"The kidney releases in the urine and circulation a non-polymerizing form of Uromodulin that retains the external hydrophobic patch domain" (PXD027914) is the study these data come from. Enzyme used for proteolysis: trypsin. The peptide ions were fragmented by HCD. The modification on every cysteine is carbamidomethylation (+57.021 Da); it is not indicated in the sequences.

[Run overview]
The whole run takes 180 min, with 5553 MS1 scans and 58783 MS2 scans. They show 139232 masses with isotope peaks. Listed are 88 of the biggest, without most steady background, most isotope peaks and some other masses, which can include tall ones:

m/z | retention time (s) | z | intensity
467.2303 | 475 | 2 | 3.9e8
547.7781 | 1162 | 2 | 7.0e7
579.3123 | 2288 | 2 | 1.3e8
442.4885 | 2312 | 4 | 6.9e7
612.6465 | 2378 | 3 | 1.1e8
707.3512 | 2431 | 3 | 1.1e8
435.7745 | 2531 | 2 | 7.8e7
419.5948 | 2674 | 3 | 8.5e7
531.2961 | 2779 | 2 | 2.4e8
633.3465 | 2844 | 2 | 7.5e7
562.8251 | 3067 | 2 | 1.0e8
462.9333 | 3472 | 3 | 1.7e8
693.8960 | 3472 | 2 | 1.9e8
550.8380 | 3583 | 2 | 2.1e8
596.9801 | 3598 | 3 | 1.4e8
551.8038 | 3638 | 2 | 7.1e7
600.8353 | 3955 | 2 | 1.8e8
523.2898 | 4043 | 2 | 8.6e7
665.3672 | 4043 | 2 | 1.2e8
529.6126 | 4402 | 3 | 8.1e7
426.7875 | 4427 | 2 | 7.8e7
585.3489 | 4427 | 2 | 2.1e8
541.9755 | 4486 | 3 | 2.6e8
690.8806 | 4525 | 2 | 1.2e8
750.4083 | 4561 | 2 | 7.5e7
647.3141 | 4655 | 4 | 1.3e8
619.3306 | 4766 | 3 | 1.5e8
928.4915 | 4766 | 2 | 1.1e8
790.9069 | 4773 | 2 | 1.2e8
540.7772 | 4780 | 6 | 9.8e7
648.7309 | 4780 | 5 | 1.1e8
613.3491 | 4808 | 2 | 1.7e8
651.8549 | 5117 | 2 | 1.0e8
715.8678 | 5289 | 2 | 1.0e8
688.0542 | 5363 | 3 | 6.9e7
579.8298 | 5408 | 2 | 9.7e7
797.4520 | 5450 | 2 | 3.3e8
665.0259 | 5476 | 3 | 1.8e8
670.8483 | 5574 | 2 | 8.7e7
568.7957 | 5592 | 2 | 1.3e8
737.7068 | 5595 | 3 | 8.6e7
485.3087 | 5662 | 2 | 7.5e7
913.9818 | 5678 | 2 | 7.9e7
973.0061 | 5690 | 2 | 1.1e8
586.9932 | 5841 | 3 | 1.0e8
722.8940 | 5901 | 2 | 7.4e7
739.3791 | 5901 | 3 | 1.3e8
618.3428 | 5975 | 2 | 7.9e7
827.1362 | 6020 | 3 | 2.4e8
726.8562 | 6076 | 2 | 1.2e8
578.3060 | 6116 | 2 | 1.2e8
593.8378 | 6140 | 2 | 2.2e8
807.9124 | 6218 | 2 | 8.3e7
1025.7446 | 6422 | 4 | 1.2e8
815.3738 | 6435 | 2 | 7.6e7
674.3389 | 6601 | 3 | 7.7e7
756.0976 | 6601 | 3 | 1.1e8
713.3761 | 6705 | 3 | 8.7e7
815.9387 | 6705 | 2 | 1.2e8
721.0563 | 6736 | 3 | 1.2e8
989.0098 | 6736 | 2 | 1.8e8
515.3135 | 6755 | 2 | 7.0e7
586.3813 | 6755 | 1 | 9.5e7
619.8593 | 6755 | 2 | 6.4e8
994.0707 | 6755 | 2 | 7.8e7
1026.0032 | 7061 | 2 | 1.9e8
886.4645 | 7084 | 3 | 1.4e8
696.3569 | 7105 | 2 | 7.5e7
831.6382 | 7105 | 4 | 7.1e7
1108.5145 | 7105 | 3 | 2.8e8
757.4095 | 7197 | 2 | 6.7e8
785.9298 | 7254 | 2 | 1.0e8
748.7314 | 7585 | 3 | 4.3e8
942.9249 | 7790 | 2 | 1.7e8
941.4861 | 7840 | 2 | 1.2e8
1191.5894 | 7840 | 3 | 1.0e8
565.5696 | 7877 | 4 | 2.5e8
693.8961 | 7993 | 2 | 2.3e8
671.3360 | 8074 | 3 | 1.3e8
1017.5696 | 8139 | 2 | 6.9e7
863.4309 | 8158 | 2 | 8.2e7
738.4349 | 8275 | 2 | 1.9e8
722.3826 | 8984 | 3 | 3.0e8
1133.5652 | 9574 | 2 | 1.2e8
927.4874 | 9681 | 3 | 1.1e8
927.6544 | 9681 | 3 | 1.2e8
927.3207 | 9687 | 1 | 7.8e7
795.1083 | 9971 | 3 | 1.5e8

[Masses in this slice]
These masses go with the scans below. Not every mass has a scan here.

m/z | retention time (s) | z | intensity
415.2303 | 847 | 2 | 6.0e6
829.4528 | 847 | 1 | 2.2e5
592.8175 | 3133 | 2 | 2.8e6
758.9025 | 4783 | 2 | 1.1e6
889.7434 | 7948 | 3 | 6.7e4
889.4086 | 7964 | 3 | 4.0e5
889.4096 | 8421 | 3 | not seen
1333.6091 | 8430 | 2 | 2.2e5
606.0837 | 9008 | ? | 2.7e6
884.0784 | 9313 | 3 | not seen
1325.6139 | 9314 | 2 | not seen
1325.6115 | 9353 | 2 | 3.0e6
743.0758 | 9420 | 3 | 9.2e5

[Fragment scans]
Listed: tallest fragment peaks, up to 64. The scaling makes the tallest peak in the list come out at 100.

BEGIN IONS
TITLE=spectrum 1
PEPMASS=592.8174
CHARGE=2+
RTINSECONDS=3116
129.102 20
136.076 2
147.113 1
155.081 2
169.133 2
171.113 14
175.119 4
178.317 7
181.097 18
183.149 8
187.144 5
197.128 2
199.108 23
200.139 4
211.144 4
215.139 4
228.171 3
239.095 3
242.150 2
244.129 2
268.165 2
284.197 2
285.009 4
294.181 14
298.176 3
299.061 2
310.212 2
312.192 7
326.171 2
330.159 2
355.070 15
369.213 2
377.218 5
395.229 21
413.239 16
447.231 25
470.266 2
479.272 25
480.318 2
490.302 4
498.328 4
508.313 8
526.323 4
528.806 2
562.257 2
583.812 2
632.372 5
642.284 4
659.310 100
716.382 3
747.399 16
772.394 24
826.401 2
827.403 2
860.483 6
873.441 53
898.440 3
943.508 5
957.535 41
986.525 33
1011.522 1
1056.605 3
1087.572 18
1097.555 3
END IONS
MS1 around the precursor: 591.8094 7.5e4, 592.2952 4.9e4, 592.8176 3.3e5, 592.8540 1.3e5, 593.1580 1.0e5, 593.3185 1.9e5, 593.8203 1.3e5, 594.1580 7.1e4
Ions assigned:
y6: 659.310
y8: 873.441
y9: 986.525
y4: 447.231
y7: 772.394
b2: 199.108
b4-H2O: 395.229
b2-H2O: 181.097
y10: 1087.572
b4: 413.239
b3-H2O: 294.181
a2: 171.113
LP-CO internal: 183.149
b5-H2O: 508.313
b3: 312.192
TI-CO internal: 187.144
y6-NH3: 642.284
TI internal: 215.139
a5: 498.328
LP internal: 211.144
b5: 526.323
y1: 175.119
y5: 562.257
LPD internal: 326.171
TI-H2O internal: 197.128
y6++: 330.159
precursor-H2O++: 583.812
a3: 284.197
Candidate peptides: {"PTITLPDGSQR": "very strong"}
Another precursor seems to contribute: KVPIDTSVLGR, charge 2, m/z 592.85; its peaks: b2 228.171, y6 632.372, y7 747.399, y8 860.483, y9 957.535, y10 1056.605

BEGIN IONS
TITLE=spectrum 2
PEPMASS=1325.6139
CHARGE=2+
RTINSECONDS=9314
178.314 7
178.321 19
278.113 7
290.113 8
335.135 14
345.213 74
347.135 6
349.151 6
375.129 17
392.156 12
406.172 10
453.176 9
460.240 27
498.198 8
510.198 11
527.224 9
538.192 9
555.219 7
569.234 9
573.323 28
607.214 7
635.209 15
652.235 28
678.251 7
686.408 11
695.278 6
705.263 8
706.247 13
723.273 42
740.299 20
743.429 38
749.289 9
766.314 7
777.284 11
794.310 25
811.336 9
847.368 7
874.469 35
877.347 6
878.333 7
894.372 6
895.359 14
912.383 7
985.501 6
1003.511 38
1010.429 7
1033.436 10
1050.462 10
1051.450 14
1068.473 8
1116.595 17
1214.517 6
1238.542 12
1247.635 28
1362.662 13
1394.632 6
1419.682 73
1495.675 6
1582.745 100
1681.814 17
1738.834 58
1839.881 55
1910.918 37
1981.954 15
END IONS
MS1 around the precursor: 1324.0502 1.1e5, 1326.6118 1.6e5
Ions assigned:
y14: 1582.745
y3: 345.213
y13: 1419.682
y16: 1738.834
y17: 1839.881
b7-NH3: 723.273
y7: 743.429
y9: 1003.511
y18: 1910.918
y8: 874.469
y11: 1247.635
b6-NH3: 652.235
y5: 573.323
y4: 460.240
b8-NH3: 794.310
b7: 740.299
y10: 1116.595
y15: 1681.814
b4-NH3: 375.129
y19: 1981.954
b3: 335.135
b9-NH3: 895.359
b11-NH3: 1051.450
y12: 1362.662
b4: 392.156
y6: 686.408
GYNA internal: 406.172
b11-H2O: 1050.462
b5-NH3: 538.192
a5: 527.224
b8: 811.336
NYGY internal: 498.198
b11: 1068.473
b5: 555.219
b9: 912.383
NY internal: 278.113
b9-H2O: 894.372
y9-H2O: 985.501
YNA internal: 349.151
b12-NH3: 1214.517
Candidate peptides: {"GNYGYNAATGVYGDMIEMGILDPTK": "very strong"}

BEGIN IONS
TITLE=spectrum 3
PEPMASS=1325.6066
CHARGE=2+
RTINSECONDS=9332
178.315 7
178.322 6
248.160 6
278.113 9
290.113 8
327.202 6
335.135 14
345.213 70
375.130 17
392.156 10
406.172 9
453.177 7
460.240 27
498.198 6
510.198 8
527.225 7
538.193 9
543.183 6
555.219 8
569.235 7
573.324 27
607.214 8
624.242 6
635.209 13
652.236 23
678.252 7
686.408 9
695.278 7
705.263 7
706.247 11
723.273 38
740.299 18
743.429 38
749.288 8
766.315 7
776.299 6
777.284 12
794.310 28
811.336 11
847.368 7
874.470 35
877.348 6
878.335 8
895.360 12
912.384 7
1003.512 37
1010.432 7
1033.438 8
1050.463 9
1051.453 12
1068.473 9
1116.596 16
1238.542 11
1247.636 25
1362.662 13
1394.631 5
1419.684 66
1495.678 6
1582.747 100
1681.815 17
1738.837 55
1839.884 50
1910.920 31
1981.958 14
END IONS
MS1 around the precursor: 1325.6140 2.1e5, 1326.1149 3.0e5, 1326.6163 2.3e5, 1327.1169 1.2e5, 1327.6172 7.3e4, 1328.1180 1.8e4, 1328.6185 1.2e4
Same precursor as scan 2 and at about the same time. Shared peaks include scan 2's y12, y13, y14, y15, y16, y17, y18 and y19.
Ions assigned:
y14: 1582.747
y3: 345.213
y13: 1419.684
y16: 1738.837
y17: 1839.884
b7-NH3: 723.273
y7: 743.429
y9: 1003.512
y8: 874.470
y18: 1910.920
b8-NH3: 794.310
y5: 573.324
y4: 460.240
y11: 1247.636
b6-NH3: 652.236
b7: 740.299
b4-NH3: 375.130
y15: 1681.815
y10: 1116.596
y19: 1981.958
b3: 335.135
y12: 1362.662
b11-NH3: 1051.453
b9-NH3: 895.360
b8: 811.336
b4: 392.156
b11: 1068.473
b11-H2O: 1050.463
GYNA internal: 406.172
y6: 686.408
NY internal: 278.113
b5-NH3: 538.193
b5: 555.219
a5: 527.225
b9: 912.384
NYGY internal: 498.198
y3-H2O: 327.202
y2: 248.160
Candidate peptides: {"GNYGYNAATGVYGDMIEMGILDPTK": "very strong"}

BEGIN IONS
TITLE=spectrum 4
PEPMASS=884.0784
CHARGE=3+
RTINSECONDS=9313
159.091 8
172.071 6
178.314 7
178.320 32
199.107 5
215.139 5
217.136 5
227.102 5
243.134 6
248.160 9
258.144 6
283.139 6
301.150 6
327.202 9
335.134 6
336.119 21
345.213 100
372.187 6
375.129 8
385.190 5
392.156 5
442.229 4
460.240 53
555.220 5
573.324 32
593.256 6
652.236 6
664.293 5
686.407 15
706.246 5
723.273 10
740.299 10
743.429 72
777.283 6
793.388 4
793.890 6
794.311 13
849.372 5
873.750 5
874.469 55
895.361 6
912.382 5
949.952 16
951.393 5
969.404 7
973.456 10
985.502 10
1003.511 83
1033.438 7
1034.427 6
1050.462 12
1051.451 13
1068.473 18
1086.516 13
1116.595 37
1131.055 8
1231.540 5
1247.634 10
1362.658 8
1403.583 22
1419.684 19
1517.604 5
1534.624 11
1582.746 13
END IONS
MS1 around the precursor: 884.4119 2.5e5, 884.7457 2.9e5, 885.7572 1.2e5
The same neutral mass as scan 2, at another charge and at about the same time. Recurring here: that scan's y7, y8, y9, y10, y11, y12, y13 and y14.
Ions assigned:
y3: 345.213
y9: 1003.511
y7: 743.429
y8: 874.469
y4: 460.240
y10: 1116.595
y5: 573.324
b14: 1403.583
YGD internal: 336.119
y13: 1419.684
b11: 1068.473
y6: 686.407
b11-NH3: 1051.451
y14: 1582.746
b8-NH3: 794.311
b11-H2O: 1050.462
b15: 1534.624
b7-NH3: 723.273
y9-H2O: 985.502
b7: 740.299
y11: 1247.634
y2: 248.160
y3-H2O: 327.202
b4-NH3: 375.129
y12: 1362.658
b10: 969.404
b9-NH3: 895.361
b2: 172.071
IE internal: 243.134
b3: 335.134
TGV internal: 258.144
b6-NH3: 652.236
AATG internal: 301.150
b15-NH3: 1517.604
PT internal: 199.107
b4: 392.156
b5: 555.220
b12: 1231.540
IE-CO internal: 215.139
b10-H2O: 951.393
b9: 912.382
y4-H2O: 442.229
Candidate peptides: {"GNYGYNAATGVYGDMIEMGILDPTK": "very strong"}

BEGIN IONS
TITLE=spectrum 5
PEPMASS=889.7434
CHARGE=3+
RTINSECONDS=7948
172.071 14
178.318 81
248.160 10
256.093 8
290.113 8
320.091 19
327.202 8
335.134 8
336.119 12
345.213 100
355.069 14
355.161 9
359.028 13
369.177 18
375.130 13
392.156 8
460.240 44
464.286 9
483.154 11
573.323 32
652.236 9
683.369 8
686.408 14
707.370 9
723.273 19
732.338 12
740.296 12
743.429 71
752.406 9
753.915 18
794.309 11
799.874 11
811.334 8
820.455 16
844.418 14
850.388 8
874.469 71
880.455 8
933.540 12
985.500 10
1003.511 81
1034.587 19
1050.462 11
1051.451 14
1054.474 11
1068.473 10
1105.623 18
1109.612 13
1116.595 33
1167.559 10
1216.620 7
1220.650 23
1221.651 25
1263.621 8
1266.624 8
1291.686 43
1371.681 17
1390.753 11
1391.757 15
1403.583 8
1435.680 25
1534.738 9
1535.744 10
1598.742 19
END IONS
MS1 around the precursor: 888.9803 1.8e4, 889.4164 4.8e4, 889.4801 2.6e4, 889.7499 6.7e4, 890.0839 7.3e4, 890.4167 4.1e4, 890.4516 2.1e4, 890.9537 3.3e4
Ions assigned:
y3: 345.213
y9: 1003.511
y7: 743.429
y8: 874.469
y4: 460.240
y10: 1116.595
y5: 573.323
y13: 1435.680
y14: 1598.742
b7-NH3: 723.273
GDM[Oxidation] internal: 320.091
y13-CH4SO: 1371.681
y6: 686.408
b2: 172.071
b11-NH3: 1051.451
b4-NH3: 375.130
b7: 740.296
YGD internal: 336.119
b8-NH3: 794.309
y14++: 799.874
b11-H2O: 1050.462
YGDM[Oxidation] internal: 483.154
y9-H2O: 985.500
b11: 1068.473
y14-CH4SO iso1: 1535.744
y2: 248.160
b6-NH3: 652.236
y14-CH4SO: 1534.738
y11: 1263.621
y3-H2O: 327.202
b3: 335.134
b4: 392.156
b8: 811.334
b14: 1403.583
Candidate peptides: {"GNYGYNAATGVYGDM[Oxidation]IEMGILDPTK isolated at M+1": "very strong"}

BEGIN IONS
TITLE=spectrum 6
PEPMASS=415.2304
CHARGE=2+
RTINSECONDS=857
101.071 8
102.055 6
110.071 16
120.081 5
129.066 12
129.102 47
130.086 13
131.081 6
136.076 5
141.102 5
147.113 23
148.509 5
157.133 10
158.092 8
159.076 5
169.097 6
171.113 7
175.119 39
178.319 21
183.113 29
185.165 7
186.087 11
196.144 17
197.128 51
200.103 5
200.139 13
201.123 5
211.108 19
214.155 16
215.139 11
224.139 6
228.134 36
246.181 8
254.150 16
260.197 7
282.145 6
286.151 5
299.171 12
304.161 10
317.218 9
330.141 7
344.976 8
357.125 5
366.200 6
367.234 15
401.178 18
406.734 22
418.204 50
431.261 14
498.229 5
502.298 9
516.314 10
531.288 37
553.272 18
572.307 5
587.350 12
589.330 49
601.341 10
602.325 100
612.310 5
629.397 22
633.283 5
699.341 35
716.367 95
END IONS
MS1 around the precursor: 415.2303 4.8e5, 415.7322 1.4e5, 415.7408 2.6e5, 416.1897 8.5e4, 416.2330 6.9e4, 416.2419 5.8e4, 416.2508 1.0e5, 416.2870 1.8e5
Ions assigned:
y5: 602.325
y6: 716.367
y3: 418.204
y1: 175.119
y4: 531.288
b2: 228.134
y6-NH3: 699.341
b2-NH3: 211.108
y3-NH3: 401.178
a2: 200.139
b3: 299.171
NA internal: 186.087
y2: 304.161
y1-NH3: 158.092
imm(E): 102.055
b3-NH3: 282.145
y2-H2O: 286.151
Candidate peptides: {"LNALNER": "very strong"}

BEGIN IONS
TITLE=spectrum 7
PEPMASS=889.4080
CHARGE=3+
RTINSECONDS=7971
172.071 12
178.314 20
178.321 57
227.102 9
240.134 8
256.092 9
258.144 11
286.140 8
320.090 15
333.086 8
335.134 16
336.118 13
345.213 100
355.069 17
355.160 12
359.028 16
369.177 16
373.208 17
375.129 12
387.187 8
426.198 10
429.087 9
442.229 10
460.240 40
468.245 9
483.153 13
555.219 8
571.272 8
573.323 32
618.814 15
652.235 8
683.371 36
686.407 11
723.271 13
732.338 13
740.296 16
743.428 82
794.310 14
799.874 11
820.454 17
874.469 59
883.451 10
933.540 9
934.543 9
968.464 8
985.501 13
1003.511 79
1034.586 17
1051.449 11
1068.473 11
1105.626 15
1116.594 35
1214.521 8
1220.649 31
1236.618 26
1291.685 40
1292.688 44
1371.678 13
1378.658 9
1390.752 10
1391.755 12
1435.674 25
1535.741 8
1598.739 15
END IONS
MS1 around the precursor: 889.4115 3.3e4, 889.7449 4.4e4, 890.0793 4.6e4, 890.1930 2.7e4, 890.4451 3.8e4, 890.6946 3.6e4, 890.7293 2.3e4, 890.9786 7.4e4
Relative to scan 4, this peptide measures about 15.99 Da heavier. Recurring here: scan 4's y3, y4, y5, y6, y7, y8, y9 and y10. Moved by the same mass: that scan's y12 to 1378.658, y13 to 1435.674, y14 to 1598.739.
Ions assigned:
y3: 345.213
y7: 743.428
y9: 1003.511
y8: 874.469
y4: 460.240
y10: 1116.594
y5: 573.323
y13: 1435.674
b7: 740.296
b3: 335.134
y14: 1598.739
GDM[Oxidation] internal: 320.090
b8-NH3: 794.310
y13-CH4SO: 1371.678
b7-NH3: 723.271
YGD internal: 336.118
YGDM[Oxidation] internal: 483.153
y9-H2O: 985.501
b2: 172.071
b4-NH3: 375.129
y6: 686.407
b11: 1068.473
TGV internal: 258.144
y14++: 799.874
b11-NH3: 1051.449
y4-H2O: 442.229
y12: 1378.658
TGV-H2O internal: 240.134
b5: 555.219
b6-NH3: 652.235
Candidate peptides: {"GNYGYNAATGVYGDM[Oxidation]IEMGILDPTK": "very strong"}

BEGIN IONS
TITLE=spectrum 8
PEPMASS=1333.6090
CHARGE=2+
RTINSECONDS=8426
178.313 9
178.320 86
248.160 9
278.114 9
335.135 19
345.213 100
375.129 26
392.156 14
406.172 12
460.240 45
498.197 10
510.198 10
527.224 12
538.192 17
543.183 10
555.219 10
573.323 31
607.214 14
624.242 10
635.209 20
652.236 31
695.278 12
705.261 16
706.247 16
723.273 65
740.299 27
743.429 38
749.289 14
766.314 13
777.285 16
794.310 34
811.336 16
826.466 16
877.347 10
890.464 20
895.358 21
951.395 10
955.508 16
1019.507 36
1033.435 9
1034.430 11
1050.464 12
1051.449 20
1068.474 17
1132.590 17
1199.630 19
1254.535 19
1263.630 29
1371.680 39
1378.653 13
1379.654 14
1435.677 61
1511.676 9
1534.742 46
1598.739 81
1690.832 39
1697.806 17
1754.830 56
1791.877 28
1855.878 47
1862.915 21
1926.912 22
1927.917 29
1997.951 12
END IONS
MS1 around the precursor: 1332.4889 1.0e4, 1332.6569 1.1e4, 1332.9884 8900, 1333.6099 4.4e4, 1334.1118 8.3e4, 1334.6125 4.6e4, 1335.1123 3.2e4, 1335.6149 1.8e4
The same neutral mass as scan 7, in a different charge state, but 8 min later. A modification may sit on another residue here, which would move the fragments between the two sites. Shared peaks include that scan's b11, y3, y4, y5, y7, y12, y13 and y14.
Ions assigned:
y3: 345.213
y14: 1598.739
b7-NH3: 723.273
y13: 1435.677
y16: 1754.830
y17: 1855.878
y14-CH4SO: 1534.742
y4: 460.240
y16-CH4SO: 1690.832
y13-CH4SO: 1371.680
y7: 743.429
y9: 1019.507
b8-NH3: 794.310
b6-NH3: 652.236
y5: 573.323
y18 iso1: 1927.917
y11: 1263.630
y17-CH4SO: 1791.877
b7: 740.299
b4-NH3: 375.129
y18: 1926.912
y18-CH4SO: 1862.915
b9-NH3: 895.358
b11-NH3: 1051.449
y8: 890.464
b3: 335.135
y11-CH4SO: 1199.630
y10: 1132.590
y15: 1697.806
b11: 1068.474
b5-NH3: 538.192
b8: 811.336
y8-CH4SO: 826.466
y9-CH4SO: 955.508
y12 iso1: 1379.654
b4: 392.156
y12: 1378.653
a5: 527.224
b11-H2O: 1050.464
y19: 1997.951
GYNA internal: 406.172
NYGY internal: 498.197
b10-H2O: 951.395
b5: 555.219
y2: 248.160
NY internal: 278.114
Candidate peptides: {"GNYGYNAATGVYGDMIEM[Oxidation]GILDPTK": "very strong"}

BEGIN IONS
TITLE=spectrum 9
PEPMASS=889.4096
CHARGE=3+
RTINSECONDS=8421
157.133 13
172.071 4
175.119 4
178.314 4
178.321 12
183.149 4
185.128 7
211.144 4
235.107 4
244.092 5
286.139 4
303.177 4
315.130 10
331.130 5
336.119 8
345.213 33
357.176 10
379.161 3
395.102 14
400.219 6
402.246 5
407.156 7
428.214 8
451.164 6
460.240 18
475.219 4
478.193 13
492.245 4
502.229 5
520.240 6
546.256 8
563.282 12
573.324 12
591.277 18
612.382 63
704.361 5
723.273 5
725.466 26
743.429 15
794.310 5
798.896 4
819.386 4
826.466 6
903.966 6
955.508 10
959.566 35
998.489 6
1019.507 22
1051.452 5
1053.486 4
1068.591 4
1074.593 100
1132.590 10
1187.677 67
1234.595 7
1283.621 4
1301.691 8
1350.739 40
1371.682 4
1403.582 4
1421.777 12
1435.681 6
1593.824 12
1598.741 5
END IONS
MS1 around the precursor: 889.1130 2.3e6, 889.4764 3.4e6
The same neutral mass as scan 8, in a different charge state and at about the same time. The peaks in common include that scan's y3, y4, y5, y7, y9, y10, y13 and y14.
Ions assigned:
y3: 345.213
y9: 1019.507
y4: 460.240
y7: 743.429
y5: 573.324
y10: 1132.590
y9-CH4SO: 955.508
y8-CH4SO: 826.466
y13: 1435.681
b11-NH3: 1051.452
b7-NH3: 723.273
b8-NH3: 794.310
y14: 1598.741
b14: 1403.582
y10-CH4SO: 1068.591
y13-CH4SO: 1371.682
b2: 172.071
Candidate peptides: {"GNYGYNAATGVYGDMIEM[Oxidation]GILDPTK": "strong"}

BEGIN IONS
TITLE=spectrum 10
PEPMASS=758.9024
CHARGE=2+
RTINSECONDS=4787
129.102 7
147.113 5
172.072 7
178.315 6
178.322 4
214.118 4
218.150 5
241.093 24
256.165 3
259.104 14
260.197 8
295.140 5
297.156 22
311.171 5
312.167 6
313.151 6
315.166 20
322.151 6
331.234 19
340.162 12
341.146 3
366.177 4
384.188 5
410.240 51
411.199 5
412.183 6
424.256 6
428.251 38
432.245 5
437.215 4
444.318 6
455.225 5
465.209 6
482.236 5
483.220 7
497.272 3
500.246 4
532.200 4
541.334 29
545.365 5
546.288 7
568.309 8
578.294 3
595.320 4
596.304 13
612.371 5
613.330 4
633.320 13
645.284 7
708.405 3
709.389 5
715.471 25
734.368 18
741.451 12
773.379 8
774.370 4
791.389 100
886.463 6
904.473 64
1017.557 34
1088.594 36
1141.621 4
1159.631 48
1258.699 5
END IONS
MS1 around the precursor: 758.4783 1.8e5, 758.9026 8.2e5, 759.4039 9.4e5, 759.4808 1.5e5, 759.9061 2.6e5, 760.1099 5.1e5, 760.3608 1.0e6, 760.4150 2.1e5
Ions assigned:
y8: 791.389
y9: 904.473
y12: 1159.631
y11: 1088.594
y10: 1017.557
b3-H2O: 241.093
y7: 734.368
b3: 259.104
y6: 633.320
b7-NH3: 596.304
b4-H2O: 340.162
y8-H2O: 773.379
y2: 260.197
b6-NH3: 483.220
y1-H2O: 129.102
b2: 172.072
y5: 546.288
y9-H2O: 886.463
b5-NH3: 412.183
b8-NH3: 709.389
b6-H2O: 482.236
b5-H2O: 411.199
y4: 432.245
y13: 1258.699
y1: 147.113
b7: 613.330
y12-H2O: 1141.621
b7-H2O: 595.320
b6: 500.246
b8-H2O: 708.405
b4-NH3: 341.146
AAL internal: 256.165
Candidate peptides: {"GNSVAALLGTSNGDLK": "very strong"}

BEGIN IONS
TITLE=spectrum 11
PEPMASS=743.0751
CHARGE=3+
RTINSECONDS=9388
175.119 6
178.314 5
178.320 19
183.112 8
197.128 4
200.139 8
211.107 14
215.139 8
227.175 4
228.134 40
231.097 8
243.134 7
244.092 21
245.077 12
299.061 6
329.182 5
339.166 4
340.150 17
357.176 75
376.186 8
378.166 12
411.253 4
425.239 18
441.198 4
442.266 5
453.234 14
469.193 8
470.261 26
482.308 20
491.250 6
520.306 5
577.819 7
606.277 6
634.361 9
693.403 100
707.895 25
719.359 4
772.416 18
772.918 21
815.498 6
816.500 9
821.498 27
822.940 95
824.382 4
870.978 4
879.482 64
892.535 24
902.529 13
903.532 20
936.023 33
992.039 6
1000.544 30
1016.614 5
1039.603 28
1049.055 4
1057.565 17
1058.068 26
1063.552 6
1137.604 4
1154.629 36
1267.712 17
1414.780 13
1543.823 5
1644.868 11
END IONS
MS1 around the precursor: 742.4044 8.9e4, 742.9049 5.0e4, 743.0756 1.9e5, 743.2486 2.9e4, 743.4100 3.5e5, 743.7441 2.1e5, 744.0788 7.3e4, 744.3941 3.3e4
Ions assigned:
y6: 693.403
y14++: 822.940
b3: 357.176
y15++: 879.482
b2: 228.134
y10: 1154.629
y16++: 936.023
y17++: 1000.544
y9: 1039.603
y7: 821.498
b4: 470.261
y18++ iso1: 1058.068
y12++: 707.895
y8: 892.535
y13++ iso1: 772.918
NE internal: 244.092
y4: 482.308
y13++: 772.416
y18++: 1057.565
y11: 1267.712
b3-NH3: 340.150
b4-NH3: 453.234
b2-NH3: 211.107
y12: 1414.780
TEF internal: 378.166
y14: 1644.868
y11++: 634.361
IT internal: 215.139
a2: 200.139
TE internal: 231.097
FLD internal: 376.186
EL internal: 243.134
y10++: 577.819
y17-NH3++: 992.039
ITEF internal: 491.250
y1: 175.119
y13: 1543.823
a3: 329.182
y9++: 520.306
a4: 442.266
b3-H2O: 339.166
y10-NH3: 1137.604
LI internal: 227.175
y18-NH3++: 1049.055
IT-H2O internal: 197.128
y7++: 411.253
Candidate peptides: {"INELITEFLDFAKPNPPIR": "very strong"}

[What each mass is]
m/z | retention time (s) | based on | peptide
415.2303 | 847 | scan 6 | LNALNER
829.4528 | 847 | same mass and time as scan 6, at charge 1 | LNALNER
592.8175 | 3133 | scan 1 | PTITLPDGSQR
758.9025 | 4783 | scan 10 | GNSVAALLGTSNGDLK
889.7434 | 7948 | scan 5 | GNYGYNAATGVYGDM[Oxidation]IEMGILDPTK isolated at M+1
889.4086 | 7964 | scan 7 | GNYGYNAATGVYGDM[Oxidation]IEMGILDPTK
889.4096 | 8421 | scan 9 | GNYGYNAATGVYGDMIEM[Oxidation]GILDPTK
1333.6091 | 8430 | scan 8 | GNYGYNAATGVYGDMIEM[Oxidation]GILDPTK
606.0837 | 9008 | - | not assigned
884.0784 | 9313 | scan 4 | GNYGYNAATGVYGDMIEMGILDPTK
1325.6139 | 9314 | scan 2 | GNYGYNAATGVYGDMIEMGILDPTK
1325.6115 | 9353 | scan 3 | GNYGYNAATGVYGDMIEMGILDPTK
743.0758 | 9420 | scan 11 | INELITEFLDFAKPNPPIR